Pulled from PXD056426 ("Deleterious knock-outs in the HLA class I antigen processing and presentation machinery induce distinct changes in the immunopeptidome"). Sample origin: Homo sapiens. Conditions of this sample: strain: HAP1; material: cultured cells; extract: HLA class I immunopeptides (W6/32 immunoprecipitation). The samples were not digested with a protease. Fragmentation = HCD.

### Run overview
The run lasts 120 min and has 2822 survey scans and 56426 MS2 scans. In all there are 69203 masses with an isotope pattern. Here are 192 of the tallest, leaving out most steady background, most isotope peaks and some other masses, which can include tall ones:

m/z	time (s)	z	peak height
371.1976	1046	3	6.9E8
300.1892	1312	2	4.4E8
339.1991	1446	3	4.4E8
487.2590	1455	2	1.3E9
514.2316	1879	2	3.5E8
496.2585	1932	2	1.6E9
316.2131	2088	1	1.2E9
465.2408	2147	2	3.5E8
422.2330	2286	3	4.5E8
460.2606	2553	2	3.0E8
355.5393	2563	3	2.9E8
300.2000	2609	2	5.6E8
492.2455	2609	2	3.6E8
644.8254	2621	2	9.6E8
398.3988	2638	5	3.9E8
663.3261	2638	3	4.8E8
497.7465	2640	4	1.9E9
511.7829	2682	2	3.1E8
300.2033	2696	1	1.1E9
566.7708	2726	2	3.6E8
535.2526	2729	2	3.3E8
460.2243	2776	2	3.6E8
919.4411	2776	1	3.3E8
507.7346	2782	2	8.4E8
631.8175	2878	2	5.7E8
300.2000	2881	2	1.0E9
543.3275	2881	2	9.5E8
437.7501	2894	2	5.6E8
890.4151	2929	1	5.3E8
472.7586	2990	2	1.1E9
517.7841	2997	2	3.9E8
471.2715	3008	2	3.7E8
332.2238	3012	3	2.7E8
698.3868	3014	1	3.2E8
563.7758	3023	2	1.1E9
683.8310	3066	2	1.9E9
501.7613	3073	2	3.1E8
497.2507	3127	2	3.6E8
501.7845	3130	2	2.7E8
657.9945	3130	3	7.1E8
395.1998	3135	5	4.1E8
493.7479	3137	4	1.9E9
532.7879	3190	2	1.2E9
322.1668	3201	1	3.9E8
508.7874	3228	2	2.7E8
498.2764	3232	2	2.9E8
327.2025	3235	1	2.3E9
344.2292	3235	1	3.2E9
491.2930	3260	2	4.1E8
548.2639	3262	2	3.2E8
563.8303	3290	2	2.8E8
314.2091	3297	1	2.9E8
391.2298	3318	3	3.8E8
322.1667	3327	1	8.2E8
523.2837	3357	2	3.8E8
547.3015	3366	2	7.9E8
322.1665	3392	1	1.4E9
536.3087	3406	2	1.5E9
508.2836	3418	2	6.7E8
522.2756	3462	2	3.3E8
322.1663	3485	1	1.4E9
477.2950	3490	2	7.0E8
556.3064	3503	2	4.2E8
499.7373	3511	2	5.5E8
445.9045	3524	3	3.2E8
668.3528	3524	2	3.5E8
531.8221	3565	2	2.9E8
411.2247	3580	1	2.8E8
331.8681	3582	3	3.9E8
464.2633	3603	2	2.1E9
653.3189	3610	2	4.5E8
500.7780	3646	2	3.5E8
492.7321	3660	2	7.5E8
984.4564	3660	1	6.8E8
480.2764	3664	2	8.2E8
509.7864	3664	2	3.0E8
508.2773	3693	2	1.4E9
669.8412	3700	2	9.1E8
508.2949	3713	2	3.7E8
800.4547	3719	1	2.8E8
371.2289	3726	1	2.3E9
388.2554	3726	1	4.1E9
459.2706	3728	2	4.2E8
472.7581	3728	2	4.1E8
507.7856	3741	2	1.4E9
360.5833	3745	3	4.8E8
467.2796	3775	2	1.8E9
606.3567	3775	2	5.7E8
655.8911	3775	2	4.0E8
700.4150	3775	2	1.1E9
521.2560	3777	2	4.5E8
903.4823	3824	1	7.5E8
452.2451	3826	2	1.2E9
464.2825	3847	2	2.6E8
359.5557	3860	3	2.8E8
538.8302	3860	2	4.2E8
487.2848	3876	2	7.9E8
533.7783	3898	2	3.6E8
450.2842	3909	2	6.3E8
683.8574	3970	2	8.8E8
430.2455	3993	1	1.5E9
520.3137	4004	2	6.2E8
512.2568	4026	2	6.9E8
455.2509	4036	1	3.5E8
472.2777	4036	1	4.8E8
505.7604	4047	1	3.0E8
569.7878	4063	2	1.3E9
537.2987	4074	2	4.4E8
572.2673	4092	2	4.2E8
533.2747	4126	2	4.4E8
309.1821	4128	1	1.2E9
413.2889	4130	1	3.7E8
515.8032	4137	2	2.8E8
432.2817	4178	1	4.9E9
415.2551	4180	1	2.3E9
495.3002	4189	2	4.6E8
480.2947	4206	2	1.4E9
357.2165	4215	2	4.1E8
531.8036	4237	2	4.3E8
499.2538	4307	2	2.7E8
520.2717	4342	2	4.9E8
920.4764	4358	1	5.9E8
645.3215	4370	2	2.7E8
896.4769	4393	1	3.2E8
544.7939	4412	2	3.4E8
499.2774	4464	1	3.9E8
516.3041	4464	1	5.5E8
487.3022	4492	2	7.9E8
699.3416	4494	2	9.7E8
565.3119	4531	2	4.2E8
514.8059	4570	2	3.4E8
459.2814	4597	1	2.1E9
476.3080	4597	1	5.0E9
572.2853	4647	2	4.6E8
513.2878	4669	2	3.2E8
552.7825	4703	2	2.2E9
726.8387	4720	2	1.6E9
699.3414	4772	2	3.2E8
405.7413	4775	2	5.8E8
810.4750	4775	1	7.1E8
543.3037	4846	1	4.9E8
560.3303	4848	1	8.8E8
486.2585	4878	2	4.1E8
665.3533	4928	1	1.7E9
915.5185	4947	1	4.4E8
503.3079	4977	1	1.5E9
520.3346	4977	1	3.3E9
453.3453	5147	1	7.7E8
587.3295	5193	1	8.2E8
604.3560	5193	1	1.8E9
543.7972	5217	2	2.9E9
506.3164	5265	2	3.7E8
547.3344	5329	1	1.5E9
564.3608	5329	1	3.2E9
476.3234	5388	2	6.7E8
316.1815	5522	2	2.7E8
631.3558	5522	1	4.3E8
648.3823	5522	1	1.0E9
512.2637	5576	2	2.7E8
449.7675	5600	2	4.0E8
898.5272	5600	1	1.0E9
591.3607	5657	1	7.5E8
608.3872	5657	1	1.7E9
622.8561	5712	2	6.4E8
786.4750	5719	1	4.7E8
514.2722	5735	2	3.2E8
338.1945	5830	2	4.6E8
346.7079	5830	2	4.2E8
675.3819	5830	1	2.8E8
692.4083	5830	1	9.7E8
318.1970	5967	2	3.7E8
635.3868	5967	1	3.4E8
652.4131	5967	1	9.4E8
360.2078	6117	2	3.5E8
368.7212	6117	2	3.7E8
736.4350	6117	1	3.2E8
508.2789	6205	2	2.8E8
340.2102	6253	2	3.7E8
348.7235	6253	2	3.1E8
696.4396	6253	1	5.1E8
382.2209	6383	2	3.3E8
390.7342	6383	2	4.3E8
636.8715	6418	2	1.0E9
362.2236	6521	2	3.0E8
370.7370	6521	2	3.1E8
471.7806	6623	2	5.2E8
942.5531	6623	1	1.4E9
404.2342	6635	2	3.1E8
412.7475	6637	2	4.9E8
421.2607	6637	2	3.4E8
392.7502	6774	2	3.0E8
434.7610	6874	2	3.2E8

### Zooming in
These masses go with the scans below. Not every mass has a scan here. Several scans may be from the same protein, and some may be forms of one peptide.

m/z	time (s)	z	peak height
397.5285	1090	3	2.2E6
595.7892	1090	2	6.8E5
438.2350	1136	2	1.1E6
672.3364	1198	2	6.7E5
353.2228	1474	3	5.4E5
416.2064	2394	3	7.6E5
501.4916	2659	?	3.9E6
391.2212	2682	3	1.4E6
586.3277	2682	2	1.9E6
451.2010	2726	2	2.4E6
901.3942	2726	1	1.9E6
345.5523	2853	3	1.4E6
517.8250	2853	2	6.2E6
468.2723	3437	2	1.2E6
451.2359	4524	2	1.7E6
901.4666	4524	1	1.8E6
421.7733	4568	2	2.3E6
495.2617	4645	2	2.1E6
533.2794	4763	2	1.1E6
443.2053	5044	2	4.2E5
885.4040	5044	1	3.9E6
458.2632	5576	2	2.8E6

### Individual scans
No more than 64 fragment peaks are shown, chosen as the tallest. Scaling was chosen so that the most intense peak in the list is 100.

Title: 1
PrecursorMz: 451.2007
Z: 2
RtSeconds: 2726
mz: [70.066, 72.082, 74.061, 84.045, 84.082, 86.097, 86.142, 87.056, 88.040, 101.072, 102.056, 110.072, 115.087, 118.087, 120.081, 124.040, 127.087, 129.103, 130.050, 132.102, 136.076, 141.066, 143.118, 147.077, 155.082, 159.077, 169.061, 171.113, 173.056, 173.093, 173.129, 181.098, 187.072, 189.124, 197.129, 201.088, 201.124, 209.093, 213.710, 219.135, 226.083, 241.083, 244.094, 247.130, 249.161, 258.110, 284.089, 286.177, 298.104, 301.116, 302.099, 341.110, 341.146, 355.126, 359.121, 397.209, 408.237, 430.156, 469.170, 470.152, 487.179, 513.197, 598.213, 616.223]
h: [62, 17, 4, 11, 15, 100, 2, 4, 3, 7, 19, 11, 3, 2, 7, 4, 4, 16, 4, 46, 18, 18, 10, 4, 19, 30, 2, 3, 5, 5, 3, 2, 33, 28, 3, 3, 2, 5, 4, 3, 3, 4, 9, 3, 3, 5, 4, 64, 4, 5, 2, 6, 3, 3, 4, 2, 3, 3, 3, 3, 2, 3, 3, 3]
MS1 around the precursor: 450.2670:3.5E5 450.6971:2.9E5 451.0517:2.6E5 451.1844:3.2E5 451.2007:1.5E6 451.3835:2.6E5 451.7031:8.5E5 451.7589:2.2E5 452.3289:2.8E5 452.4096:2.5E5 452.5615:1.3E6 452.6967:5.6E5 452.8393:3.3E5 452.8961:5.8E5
Matched peaks: {"132.102": "y1", "189.124": "y2", "286.177": "y3", "187.072": "b2", "244.094": "b3", "359.121": "b4", "487.179": "b5", "616.223": "b6", "171.113": "y2-H2O", "397.209": "y4-H2O", "169.061": "b2-H2O", "226.083": "b3-H2O", "341.110": "b4-H2O", "469.170": "b5-H2O", "470.152": "b5-NH3", "598.213": "b6-H2O", "159.077": "a2", "127.087": "int(PG-CO)", "155.082": "int(PG)", "173.056": "int(GD)", "258.110": "int(QE)", "284.089": "int(EGD-H2O)", "301.116": "int(GDQ)", "302.099": "int(EGD)", "430.156": "int(EGDQ)", "70.066": "immonium P", "84.045": "immonium E-H2O", "86.097": "immonium L/I", "88.040": "immonium D", "101.072": "immonium Q", "102.056": "immonium E"}
What it could be: {"GEGDQEPGL": 0.98}
Source protein: DnaJ homolog subfamily A member 1 (DNAJA1, P31689)

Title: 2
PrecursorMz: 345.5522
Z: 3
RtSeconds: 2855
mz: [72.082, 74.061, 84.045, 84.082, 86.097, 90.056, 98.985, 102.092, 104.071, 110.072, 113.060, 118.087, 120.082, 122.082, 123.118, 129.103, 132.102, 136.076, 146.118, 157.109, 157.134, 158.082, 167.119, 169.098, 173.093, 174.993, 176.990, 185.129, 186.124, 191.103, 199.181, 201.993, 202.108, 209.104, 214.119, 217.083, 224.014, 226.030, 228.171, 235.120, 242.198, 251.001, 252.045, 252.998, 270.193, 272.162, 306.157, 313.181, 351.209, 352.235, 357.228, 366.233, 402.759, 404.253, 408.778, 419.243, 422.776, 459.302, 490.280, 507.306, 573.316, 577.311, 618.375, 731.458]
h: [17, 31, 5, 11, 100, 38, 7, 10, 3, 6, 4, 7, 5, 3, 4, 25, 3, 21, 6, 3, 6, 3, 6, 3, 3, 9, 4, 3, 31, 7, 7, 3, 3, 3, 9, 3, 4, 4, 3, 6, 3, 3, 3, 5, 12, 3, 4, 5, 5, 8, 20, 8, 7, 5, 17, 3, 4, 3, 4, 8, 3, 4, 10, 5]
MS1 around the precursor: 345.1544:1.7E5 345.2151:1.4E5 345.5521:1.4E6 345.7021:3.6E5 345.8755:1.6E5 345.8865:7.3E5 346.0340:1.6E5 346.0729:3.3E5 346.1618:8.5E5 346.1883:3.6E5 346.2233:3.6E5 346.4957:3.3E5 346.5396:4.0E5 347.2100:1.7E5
Matched peaks: {"90.056": "y1", "191.103": "y2", "270.193": "b2", "490.280": "b4", "618.375": "b5", "731.458": "b6", "366.233": "b6++", "422.776": "b7++", "173.093": "y2-H2O", "357.228": "b6-H2O++", "242.198": "a2", "186.124": "int(GK)", "74.061": "immonium T", "84.082": "immonium K-NH3", "86.097": "immonium L/I", "136.076": "immonium Y"}
What it could be: {"RLYGKIITA": 0.99}
Source protein: KIF-binding protein (KIFBP, Q96EK5)

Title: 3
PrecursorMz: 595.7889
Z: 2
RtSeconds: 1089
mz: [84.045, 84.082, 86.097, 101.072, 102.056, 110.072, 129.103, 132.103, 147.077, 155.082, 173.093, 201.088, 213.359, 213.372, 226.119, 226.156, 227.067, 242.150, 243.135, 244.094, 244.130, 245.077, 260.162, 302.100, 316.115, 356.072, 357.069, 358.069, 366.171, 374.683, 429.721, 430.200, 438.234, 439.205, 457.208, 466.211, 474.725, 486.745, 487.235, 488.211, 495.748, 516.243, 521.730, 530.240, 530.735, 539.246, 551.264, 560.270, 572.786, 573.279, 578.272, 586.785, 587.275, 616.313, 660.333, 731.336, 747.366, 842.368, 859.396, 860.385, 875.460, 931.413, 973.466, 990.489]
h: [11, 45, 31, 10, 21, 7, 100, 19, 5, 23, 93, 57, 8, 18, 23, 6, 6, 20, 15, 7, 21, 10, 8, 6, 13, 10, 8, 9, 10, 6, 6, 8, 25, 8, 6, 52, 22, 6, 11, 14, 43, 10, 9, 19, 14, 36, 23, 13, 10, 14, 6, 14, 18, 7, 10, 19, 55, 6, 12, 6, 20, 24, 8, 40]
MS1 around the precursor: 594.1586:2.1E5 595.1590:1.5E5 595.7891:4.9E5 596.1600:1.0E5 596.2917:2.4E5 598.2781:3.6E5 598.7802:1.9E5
Matched peaks: {"132.103": "y1", "260.162": "y2", "660.333": "y5", "747.366": "y6", "875.460": "y7", "438.234": "y7++", "990.489": "y8", "495.748": "y8++", "560.270": "y9++", "201.088": "b2", "316.115": "b3", "931.413": "b8", "466.211": "b8++", "530.240": "b9++", "242.150": "y2-H2O", "243.135": "y2-NH3", "429.721": "y7-NH3++", "973.466": "y8-NH3", "486.745": "y8-H2O++", "487.235": "y8-NH3++", "551.264": "y9-H2O++", "457.208": "b8-H2O++", "521.730": "b9-NH3++", "173.093": "a2", "586.785": "precursor-H2O++", "587.275": "precursor-NH3++", "227.067": "int(ED-H2O)", "244.094": "int(DQ)", "244.130": "int(DK)", "245.077": "int(ED)", "488.211": "int(SRED)", "84.045": "immonium E-H2O", "84.082": "immonium K-NH3", "86.097": "immonium L/I", "101.072": "immonium Q", "102.056": "immonium E"}
What it could be: {"AEDKSREDQL": 0.99}
Source protein: Grainyhead-like protein 1 homolog (GRHL1, Q9NZI5)

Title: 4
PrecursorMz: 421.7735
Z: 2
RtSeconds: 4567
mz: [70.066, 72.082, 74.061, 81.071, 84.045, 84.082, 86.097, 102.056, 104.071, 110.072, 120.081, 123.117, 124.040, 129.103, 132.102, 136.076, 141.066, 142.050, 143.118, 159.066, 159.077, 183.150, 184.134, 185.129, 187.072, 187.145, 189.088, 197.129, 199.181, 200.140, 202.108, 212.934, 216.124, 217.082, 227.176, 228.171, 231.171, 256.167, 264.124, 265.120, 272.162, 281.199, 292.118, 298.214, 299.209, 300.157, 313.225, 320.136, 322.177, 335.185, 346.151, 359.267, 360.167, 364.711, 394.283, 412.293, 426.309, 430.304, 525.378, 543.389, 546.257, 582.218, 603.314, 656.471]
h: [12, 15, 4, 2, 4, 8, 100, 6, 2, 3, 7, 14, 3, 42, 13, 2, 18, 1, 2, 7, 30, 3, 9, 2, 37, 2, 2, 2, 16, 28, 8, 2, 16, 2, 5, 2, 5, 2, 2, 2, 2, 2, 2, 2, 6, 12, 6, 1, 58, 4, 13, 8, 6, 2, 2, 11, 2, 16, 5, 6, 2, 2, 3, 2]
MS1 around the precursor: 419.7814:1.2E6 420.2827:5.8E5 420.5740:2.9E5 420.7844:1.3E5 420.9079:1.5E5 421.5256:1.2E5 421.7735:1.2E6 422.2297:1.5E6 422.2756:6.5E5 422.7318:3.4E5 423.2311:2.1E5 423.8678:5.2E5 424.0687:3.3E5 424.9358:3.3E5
Matched peaks: {"132.102": "y1", "231.171": "y2", "359.267": "y3", "430.304": "y4", "543.389": "y5", "656.471": "y6", "187.072": "b2", "300.157": "b3", "412.293": "y4-H2O", "159.077": "a2", "272.162": "a3", "185.129": "int(IA)", "199.181": "int(LI-CO)", "200.140": "int(AK)", "227.176": "int(LI)", "228.171": "int(KV)", "298.214": "int(LIA)", "299.209": "int(AKV)", "313.225": "int(IAK)", "426.309": "int(LIAK)", "72.082": "immonium V", "84.045": "immonium E-H2O", "84.082": "immonium K-NH3", "86.097": "immonium L/I", "102.056": "immonium E"}
What it could be: {"GELIAKVL": 0.95}
Source protein: Leucine-rich repeat-containing protein 34 (LRRC34, Q8IZ02)

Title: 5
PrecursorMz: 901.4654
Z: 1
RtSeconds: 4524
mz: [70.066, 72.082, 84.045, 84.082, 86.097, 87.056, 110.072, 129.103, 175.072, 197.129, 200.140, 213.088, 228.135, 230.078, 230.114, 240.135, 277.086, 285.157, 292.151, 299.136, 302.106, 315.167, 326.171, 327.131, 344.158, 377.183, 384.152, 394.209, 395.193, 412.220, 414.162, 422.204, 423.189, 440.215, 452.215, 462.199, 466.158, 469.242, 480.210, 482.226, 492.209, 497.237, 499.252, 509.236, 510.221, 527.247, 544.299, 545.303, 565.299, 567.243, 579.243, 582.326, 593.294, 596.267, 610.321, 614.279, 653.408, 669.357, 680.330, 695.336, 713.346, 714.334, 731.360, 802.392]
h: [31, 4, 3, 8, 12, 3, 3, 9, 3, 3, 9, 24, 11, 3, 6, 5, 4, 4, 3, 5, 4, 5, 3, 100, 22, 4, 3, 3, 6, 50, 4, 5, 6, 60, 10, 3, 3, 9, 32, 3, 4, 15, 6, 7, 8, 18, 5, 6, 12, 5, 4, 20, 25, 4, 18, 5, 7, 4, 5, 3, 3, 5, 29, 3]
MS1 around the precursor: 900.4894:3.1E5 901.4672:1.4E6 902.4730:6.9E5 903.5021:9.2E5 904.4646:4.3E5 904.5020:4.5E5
Matched peaks: {"292.151": "y3", "731.360": "y7", "497.237": "b5", "610.321": "b6", "713.346": "y7-H2O", "714.334": "y7-NH3", "480.210": "b5-NH3", "593.294": "b6-NH3", "680.330": "b7-NH3", "469.242": "a5", "582.326": "a6", "315.167": "int(NIS)", "326.171": "int(LPD)", "327.131": "int(PDN)", "440.215": "int(LPDN)", "527.247": "int(PDNIS)", "614.279": "int(PDNISS)", "70.066": "immonium P", "72.082": "immonium V", "86.097": "immonium L/I", "87.056": "immonium N"}
What it could be: {"GLPDNISSV": 0.90}
Source protein: UTP--glucose-1-phosphate uridylyltransferase (UGP2, Q16851)

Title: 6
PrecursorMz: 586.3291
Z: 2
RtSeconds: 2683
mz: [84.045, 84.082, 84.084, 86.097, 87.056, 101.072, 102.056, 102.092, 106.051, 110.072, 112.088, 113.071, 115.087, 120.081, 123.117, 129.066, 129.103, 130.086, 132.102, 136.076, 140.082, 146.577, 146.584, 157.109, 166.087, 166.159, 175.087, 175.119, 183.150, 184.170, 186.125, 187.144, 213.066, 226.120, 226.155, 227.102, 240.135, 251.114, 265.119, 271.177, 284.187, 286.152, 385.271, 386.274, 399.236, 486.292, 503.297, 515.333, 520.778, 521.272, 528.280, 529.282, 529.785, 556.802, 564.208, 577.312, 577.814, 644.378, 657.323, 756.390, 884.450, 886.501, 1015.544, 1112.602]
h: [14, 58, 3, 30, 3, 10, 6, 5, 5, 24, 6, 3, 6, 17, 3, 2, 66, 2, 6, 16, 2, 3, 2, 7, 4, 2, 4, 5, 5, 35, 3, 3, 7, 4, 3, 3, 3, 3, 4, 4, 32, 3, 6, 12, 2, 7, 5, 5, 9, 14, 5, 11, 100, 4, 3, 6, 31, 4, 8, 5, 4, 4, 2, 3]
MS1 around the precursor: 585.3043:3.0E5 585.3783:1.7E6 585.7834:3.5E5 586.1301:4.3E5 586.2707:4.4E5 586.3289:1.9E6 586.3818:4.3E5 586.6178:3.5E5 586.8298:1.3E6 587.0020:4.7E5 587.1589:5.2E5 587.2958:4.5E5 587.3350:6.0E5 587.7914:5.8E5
Matched peaks: {"132.102": "y1", "515.333": "y4", "644.378": "y5", "886.501": "y7", "1015.544": "y8", "286.152": "b2", "399.236": "b3", "528.280": "b4", "657.323": "b5", "756.390": "b6", "884.450": "b7", "520.778": "b8++", "271.177": "y2-NH3", "577.814": "precursor-NH3++", "84.045": "immonium E-H2O", "86.097": "immonium L/I", "101.072": "immonium Q", "102.056": "immonium E", "112.088": "immonium R-NH3"}
What it could be: {"RELEEVQRL": 0.99}
Source protein: Coiled-coil alpha-helical rod protein 1 (CCHCR1, Q8TD31)

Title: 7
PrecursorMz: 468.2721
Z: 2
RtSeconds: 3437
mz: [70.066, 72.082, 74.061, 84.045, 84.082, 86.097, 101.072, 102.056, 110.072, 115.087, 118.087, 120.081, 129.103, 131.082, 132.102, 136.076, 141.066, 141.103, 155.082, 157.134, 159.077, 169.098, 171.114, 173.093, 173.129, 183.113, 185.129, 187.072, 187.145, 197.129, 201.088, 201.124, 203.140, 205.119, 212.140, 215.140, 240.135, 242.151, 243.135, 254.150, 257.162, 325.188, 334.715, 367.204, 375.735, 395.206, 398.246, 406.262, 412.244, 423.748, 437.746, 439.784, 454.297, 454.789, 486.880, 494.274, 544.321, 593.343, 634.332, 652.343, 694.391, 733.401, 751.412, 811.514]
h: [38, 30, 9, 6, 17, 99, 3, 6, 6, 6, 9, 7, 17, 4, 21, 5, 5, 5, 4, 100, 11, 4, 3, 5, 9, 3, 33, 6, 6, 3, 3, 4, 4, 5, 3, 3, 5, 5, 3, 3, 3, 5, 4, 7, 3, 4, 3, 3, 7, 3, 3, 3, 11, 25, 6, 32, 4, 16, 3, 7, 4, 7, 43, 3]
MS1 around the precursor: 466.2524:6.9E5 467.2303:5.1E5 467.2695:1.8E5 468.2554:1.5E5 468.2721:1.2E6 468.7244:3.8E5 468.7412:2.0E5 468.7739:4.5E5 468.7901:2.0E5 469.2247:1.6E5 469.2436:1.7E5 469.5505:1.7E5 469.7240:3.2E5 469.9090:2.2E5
Matched peaks: {"118.087": "y1", "494.274": "y4", "593.343": "y5", "694.391": "y6", "751.412": "y7", "185.129": "b2", "242.151": "b3", "257.162": "y2-NH3", "733.401": "y7-H2O", "367.204": "y7-H2O++", "423.748": "y8-H2O++", "325.188": "b4-H2O", "157.134": "a2", "131.082": "int(GT-CO)", "141.066": "int(GT-H2O)", "159.077": "int(GT)", "171.114": "int(LG)", "173.129": "int(TV-CO)", "183.113": "int(TV-H2O)", "201.124": "int(TV)", "72.082": "immonium V", "74.061": "immonium T", "86.097": "immonium L/I", "136.076": "immonium Y"}
What it could be: {"ALGTVGYRV": 0.90, "LAGTVHPQL": 0.10}
Source protein: Dolichol-phosphate mannosyltransferase subunit 3 (DPM3, Q9P2X0)

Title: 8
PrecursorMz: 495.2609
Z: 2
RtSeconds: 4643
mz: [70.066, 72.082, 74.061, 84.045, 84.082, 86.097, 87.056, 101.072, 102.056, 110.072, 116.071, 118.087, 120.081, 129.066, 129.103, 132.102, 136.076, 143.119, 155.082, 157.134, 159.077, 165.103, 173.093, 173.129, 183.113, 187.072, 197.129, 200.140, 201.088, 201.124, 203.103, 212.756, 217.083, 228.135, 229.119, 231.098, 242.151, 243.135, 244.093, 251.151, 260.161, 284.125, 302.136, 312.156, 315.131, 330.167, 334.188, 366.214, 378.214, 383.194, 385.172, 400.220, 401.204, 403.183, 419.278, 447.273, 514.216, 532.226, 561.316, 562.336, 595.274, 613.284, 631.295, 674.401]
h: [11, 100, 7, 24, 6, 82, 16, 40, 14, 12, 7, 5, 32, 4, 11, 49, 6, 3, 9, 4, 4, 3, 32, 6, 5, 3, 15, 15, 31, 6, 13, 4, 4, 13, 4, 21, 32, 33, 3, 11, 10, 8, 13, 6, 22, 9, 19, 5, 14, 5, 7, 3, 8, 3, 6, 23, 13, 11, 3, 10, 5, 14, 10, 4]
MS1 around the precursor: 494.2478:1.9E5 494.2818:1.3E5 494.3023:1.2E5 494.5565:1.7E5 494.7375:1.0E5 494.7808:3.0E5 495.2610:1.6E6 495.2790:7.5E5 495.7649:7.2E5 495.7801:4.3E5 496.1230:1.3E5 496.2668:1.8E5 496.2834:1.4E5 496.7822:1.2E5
Matched peaks: {"132.102": "y1", "260.161": "y2", "231.098": "b2", "302.136": "b3", "403.183": "b4", "532.226": "b5", "631.295": "b6", "242.151": "y2-H2O", "243.135": "y2-NH3", "284.125": "b3-H2O", "385.172": "b4-H2O", "514.216": "b5-H2O", "613.284": "b6-H2O", "74.061": "a1", "203.103": "a2", "155.082": "int(AT-H2O)", "173.093": "int(AT)", "200.140": "int(VQ-CO)", "201.088": "int(EA)", "201.124": "int(EV-CO)", "228.135": "int(VQ)", "229.119": "int(EV)", "312.156": "int(TEV-H2O)", "330.167": "int(TEV)", "401.204": "int(ATEV)", "72.082": "immonium V", "84.045": "immonium E-H2O", "86.097": "immonium L/I", "101.072": "immonium Q", "102.056": "immonium E"}
What it could be: {"TEATEVVQL": 0.90}
Source protein: Fanconi anemia group D2 protein (FANCD2, Q9BXW9)

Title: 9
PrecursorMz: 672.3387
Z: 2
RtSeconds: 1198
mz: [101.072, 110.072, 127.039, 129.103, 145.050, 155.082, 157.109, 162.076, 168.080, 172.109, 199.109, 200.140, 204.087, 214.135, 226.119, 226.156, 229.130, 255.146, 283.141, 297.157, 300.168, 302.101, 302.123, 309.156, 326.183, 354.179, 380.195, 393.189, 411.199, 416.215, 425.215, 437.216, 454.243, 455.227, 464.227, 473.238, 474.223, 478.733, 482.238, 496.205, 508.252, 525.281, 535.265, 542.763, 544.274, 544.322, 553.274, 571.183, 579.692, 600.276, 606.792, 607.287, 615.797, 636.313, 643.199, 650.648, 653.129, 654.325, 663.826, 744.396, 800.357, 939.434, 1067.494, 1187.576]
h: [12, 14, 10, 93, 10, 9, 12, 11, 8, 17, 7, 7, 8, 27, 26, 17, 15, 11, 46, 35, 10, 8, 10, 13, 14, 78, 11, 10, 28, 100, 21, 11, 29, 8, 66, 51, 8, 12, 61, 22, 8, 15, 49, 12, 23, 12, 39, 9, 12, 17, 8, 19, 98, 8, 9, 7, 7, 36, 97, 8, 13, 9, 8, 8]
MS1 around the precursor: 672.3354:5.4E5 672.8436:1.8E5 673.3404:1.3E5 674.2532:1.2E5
Matched peaks: {"544.322": "y4", "744.396": "y6", "1187.576": "y10", "600.276": "b5", "800.357": "b7", "478.733": "b8++", "542.763": "b9++", "606.792": "b10++", "939.434": "b8-NH3", "1067.494": "b9-NH3", "663.826": "precursor-NH3++", "101.072": "immonium Q"}
What it could be: {"REQGEAERQQL": 0.90}
Source protein: Coiled-coil alpha-helical rod protein 1 (CCHCR1, Q8TD31)

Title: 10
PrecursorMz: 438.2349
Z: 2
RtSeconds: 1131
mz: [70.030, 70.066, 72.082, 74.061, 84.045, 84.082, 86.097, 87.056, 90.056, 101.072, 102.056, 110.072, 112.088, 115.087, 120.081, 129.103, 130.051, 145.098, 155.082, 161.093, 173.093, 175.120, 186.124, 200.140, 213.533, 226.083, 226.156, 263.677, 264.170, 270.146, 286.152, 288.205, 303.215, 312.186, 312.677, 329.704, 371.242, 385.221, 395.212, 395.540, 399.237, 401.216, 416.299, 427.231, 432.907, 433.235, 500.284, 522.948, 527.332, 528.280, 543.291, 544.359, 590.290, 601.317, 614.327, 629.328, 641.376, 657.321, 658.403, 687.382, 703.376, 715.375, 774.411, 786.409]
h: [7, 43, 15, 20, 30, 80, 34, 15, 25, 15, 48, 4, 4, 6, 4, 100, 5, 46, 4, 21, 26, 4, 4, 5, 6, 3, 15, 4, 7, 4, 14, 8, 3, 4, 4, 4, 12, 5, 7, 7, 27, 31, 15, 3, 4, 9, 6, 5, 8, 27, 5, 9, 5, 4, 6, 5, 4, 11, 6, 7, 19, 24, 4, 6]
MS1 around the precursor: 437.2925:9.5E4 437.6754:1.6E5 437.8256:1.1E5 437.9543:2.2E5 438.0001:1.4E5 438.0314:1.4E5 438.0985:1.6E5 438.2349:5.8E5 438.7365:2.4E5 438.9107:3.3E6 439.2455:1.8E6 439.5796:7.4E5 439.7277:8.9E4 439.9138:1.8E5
Matched peaks: {"90.056": "y1", "161.093": "y2", "590.290": "y6", "703.376": "y7", "774.411": "y8", "173.093": "b2", "715.375": "b7", "786.409": "b8", "155.082": "b2-H2O", "74.061": "a1", "145.098": "a2", "687.382": "a7", "84.045": "immonium E-H2O", "86.097": "immonium L/I", "102.056": "immonium E", "112.088": "immonium R-NH3"}
What it could be: {"TAIRSGEAA": 0.99}
Source protein: Cordon-bleu protein-like 1 (COBLL1, Q53SF7)
Probably mixed in: REIEENQKRI (3+, m/z 438.91): b2 286.152, y2 288.205, b3 399.237, y3 416.299, b4 528.280, y4 544.359, b5 657.321, y5 658.403

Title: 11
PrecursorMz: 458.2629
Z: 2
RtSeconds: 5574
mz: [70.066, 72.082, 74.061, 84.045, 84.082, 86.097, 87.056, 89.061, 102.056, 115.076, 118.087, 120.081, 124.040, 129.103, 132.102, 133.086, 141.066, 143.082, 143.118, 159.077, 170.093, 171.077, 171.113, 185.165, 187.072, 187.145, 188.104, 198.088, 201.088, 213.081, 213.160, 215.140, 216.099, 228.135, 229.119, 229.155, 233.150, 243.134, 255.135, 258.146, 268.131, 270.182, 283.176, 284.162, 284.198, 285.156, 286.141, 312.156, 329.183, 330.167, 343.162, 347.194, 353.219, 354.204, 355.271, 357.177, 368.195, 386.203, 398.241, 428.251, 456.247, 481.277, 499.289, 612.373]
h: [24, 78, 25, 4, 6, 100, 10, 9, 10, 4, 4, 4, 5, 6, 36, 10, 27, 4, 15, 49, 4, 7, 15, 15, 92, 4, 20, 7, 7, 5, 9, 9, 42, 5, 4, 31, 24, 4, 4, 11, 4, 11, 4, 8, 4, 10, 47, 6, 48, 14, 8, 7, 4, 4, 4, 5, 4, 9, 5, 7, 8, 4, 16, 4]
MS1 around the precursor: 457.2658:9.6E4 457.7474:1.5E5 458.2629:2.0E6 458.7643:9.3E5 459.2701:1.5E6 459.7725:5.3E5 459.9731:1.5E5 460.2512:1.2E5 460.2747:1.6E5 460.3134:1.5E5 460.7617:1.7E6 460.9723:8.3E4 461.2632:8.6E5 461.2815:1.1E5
Matched peaks: {"132.102": "y1", "233.150": "y2", "347.194": "y3", "187.072": "b2", "286.141": "b3", "456.247": "b5", "215.140": "y2-H2O", "329.183": "y3-H2O", "330.167": "y3-NH3", "499.289": "y5-H2O", "612.373": "y6-H2O", "268.131": "b3-H2O", "159.077": "a2", "258.146": "a3", "428.251": "a5", "143.118": "int(IG-CO)", "171.113": "int(IG)", "185.165": "int(VI-CO)", "188.104": "int(NT-CO)", "198.088": "int(NT-H2O)", "213.160": "int(VI)", "216.099": "int(NT)", "228.135": "int(IN)", "229.119": "int(EV)", "270.182": "int(VIG)", "284.198": "int(IGI)", "285.156": "int(GIN)", "386.203": "int(GINT)", "398.241": "int(IGIN)", "72.082": "immonium V", "74.061": "immonium T", "84.045": "immonium E-H2O", "86.097": "immonium L/I", "87.056": "immonium N", "102.056": "immonium E"}
What it could be: {"GEVIGINTL": 0.99}
Source protein: Serine protease HTRA3 (HTRA3, P83110) (or a close relative)

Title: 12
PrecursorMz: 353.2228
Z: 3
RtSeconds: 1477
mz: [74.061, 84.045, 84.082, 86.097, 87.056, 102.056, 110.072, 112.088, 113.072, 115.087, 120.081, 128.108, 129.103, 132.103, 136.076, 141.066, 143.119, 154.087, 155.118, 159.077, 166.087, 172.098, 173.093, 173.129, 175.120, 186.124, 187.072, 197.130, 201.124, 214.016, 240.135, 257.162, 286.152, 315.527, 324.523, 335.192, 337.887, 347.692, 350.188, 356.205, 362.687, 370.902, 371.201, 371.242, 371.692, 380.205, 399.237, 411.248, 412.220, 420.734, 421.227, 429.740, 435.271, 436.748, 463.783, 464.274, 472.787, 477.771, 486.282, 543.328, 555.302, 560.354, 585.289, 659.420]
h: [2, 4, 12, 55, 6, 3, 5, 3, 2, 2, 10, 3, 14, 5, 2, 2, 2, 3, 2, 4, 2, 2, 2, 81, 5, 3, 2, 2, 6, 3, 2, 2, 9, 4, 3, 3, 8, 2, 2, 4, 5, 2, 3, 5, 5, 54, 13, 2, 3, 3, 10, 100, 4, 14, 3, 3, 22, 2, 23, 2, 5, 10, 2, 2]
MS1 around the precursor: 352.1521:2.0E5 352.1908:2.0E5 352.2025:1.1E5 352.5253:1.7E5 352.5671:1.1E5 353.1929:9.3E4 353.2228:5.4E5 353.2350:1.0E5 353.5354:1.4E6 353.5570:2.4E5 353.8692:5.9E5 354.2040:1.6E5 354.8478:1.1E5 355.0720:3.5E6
Matched peaks: {"132.103": "y1", "560.354": "y5", "659.420": "y6", "286.152": "b2", "399.237": "b3", "435.271": "b7++", "463.783": "b8++", "543.328": "y5-NH3", "371.242": "a3", "84.045": "immonium E-H2O", "84.082": "immonium K-NH3", "86.097": "immonium L/I", "102.056": "immonium E", "112.088": "immonium R-NH3"}
What it could be: {"REIVSRKGL": 0.99}
Source protein: TBC1 domain family member 23 (TBC1D23, Q9NUY8)

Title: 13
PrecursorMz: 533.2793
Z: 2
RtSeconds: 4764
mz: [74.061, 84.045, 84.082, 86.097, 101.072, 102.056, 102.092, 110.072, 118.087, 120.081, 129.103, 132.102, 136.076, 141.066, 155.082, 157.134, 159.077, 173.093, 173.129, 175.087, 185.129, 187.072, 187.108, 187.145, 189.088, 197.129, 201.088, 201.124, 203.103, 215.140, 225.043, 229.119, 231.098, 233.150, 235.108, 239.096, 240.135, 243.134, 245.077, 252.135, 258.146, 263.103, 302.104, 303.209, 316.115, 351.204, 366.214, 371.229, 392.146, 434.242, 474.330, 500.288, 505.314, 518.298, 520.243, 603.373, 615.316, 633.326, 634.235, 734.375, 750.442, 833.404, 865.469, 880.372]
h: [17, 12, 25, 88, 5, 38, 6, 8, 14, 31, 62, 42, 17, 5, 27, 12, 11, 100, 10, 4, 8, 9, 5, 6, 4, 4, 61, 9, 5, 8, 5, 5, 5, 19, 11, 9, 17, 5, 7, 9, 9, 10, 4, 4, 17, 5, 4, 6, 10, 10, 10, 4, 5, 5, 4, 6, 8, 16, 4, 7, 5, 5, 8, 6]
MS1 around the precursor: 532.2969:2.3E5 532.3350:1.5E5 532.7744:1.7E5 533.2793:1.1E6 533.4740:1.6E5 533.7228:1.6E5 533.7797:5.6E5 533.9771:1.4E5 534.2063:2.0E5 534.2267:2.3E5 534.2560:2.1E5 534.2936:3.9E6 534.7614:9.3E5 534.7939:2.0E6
Matched peaks: {"132.102": "y1", "233.150": "y2", "474.330": "y4", "603.373": "y5", "750.442": "y6", "865.469": "y7", "201.088": "b2", "316.115": "b3", "833.404": "b7", "215.140": "y2-H2O", "173.093": "a2", "235.108": "int(DF-CO)", "240.135": "int(EK-H2O)", "245.077": "int(ED)", "258.146": "int(EK)", "263.103": "int(DF)", "371.229": "int(EKL)", "392.146": "int(EDF)", "518.298": "int(FEKL)", "520.243": "int(DFEK)", "74.061": "immonium T", "84.045": "immonium E-H2O", "84.082": "immonium K-NH3", "86.097": "immonium L/I", "102.056": "immonium E", "120.081": "immonium F"}
What it could be: {"AEDFEKLTL": 0.99}
Source protein: Disintegrin and metalloproteinase domain-containing protein 9 (ADAM9, Q13443)

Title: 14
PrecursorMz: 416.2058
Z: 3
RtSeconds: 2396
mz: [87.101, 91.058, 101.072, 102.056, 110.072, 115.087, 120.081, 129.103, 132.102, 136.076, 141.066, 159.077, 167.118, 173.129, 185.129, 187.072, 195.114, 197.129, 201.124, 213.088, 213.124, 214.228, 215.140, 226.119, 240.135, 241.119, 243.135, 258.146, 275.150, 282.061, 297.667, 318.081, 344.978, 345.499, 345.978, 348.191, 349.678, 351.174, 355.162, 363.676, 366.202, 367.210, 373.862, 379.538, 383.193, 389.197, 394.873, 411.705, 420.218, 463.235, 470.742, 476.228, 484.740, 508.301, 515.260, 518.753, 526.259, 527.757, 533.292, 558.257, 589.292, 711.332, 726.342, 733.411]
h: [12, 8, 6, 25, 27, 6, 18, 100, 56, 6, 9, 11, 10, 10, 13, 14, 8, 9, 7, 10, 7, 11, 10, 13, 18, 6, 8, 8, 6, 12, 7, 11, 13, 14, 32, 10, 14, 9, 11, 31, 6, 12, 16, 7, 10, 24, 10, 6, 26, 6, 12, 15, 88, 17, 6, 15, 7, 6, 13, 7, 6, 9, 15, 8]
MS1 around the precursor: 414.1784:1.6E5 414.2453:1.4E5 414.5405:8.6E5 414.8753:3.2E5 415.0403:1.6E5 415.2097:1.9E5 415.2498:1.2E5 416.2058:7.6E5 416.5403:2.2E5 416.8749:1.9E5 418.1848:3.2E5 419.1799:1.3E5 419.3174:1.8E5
Matched peaks: {"132.102": "y1", "258.146": "b2", "726.342": "b6", "363.676": "b6++", "420.218": "b7++", "484.740": "b8++", "558.257": "b9++", "215.140": "y2-CH4SO", "240.135": "b2-H2O", "241.119": "b2-NH3", "355.162": "b6-NH3++", "411.705": "b7-NH3++", "476.228": "b8-NH3++", "394.873": "precursor-CH4SO+++", "102.056": "immonium E", "110.072": "immonium H"}
What it could be: {"KETETHLEM[Oxidation]L": 0.99}
Source protein: MORC family CW-type zinc finger protein 4 (MORC4, Q8TE76)

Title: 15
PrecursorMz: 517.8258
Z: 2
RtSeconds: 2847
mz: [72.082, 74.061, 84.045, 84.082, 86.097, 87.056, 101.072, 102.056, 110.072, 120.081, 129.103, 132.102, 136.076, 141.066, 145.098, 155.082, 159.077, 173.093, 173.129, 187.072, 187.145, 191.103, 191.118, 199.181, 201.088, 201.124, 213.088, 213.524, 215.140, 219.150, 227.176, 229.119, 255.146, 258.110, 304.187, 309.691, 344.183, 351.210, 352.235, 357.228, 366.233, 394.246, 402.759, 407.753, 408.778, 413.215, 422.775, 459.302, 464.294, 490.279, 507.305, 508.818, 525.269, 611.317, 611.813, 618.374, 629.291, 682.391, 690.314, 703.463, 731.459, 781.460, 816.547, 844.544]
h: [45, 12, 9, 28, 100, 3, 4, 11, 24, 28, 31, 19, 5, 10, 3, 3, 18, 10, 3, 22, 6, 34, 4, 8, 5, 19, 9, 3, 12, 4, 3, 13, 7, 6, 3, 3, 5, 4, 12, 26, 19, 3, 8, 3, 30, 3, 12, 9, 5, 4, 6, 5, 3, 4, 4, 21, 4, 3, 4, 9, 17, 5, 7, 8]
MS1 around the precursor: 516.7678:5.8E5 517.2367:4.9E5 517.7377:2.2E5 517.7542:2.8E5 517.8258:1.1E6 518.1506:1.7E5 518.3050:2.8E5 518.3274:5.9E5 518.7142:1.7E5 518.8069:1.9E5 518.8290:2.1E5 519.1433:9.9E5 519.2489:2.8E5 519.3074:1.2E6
The same neutral mass as scan 2, at another charge and at about the same time. Shared peaks include scan 2's b4, b5, b6, b6++, b7++ and y2.
Matched peaks: {"191.103": "y2", "304.187": "y3", "490.279": "b4", "618.374": "b5", "309.691": "b5++", "731.459": "b6", "366.233": "b6++", "844.544": "b7", "422.775": "b7++", "173.093": "y2-H2O", "357.228": "b6-H2O++", "464.294": "b8-H2O++", "703.463": "a6", "816.547": "a7", "508.818": "precursor-H2O++", "74.061": "immonium T", "84.082": "immonium K-NH3", "86.097": "immonium L/I", "136.076": "immonium Y"}
What it could be: {"RLYGKIITA": 0.98}
Source protein: KIF-binding protein (KIFBP, Q96EK5)

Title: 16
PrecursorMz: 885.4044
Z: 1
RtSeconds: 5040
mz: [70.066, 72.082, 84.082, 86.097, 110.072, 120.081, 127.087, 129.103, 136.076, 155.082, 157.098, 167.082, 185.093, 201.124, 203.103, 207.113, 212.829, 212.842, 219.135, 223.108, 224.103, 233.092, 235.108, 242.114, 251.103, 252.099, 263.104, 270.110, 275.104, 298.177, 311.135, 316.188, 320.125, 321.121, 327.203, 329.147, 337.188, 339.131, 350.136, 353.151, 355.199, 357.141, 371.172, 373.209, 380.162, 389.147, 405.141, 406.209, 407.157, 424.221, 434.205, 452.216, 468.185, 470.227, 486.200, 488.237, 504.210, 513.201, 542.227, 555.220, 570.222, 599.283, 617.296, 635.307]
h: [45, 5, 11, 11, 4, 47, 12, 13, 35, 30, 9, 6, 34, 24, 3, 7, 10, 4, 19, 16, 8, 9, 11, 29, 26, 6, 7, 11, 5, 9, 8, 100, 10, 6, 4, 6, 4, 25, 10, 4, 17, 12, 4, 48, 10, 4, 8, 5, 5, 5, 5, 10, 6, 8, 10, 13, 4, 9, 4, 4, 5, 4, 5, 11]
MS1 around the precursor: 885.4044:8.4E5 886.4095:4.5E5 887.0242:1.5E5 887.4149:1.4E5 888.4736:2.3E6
Matched peaks: {"219.135": "y2", "316.188": "y3", "373.209": "y4", "488.237": "y5", "635.307": "y6", "251.103": "b2", "513.201": "b4", "570.222": "b5", "201.124": "y2-H2O", "298.177": "y3-H2O", "355.199": "y4-H2O", "470.227": "y5-H2O", "617.296": "y6-H2O", "223.108": "a2", "542.227": "a5", "127.087": "int(GP-CO)", "155.082": "int(GP)", "157.098": "int(PS-CO)", "167.082": "int(PS-H2O)", "185.093": "int(PS)", "207.113": "int(SF-CO)", "224.103": "int(GPS-H2O)", "235.108": "int(SF)", "242.114": "int(GPS)", "263.104": "int(FD)", "270.110": "int(DGP)", "320.125": "int(FDG)", "350.136": "int(SFD)", "357.141": "int(DGPS)", "407.157": "int(SFDG)", "70.066": "immonium P", "86.097": "immonium L/I", "120.081": "immonium F", "136.076": "immonium Y"}
What it could be: {"YSFDGPSL": 0.99}
Source protein: Zinc finger SWIM domain-containing protein 4 (ZSWIM4, Q9H7M6)

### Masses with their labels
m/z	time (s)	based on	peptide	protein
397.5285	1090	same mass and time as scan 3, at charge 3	AEDKSREDQL	GRHL1
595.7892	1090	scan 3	AEDKSREDQL	GRHL1
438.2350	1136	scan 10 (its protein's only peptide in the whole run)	TAIRSGEAA	COBLL1 (rests on one peptide)
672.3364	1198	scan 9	REQGEAERQQL	CCHCR1
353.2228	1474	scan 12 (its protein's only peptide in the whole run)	REIVSRKGL	TBC1D23 (rests on one peptide)
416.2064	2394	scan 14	KETETHLEM[Oxidation]L	MORC4
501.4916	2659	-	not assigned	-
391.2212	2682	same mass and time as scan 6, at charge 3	RELEEVQRL	CCHCR1
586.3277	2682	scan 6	RELEEVQRL	CCHCR1
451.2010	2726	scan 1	GEGDQEPGL	DNAJA1
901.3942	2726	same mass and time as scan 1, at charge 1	GEGDQEPGL	DNAJA1
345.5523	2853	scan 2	RLYGKIITA	KIFBP
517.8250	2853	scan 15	RLYGKIITA	KIFBP
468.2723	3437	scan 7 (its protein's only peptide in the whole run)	ALGTVGYRV	DPM3 (rests on one peptide)
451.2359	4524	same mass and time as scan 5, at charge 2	GLPDNISSV	UGP2
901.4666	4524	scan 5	GLPDNISSV	UGP2
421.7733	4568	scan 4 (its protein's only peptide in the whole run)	GELIAKVL	LRRC34 (rests on one peptide)
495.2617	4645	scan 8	TEATEVVQL	FANCD2
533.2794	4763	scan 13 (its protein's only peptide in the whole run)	AEDFEKLTL	ADAM9 (rests on one peptide)
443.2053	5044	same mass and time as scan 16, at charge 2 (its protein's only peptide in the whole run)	YSFDGPSL	ZSWIM4 (rests on one peptide)
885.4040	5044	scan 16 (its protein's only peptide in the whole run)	YSFDGPSL	ZSWIM4 (rests on one peptide)
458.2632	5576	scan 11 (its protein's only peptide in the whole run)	GEVIGINTL	HTRA3 (or a close relative) (rests on one peptide)

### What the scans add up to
- Scans 6 and 9: 2 peptides of Coiled-coil alpha-helical rod protein 1 (CCHCR1, Q8TD31). These scans cover residues 166-174 and 534-544 of its 782 residues.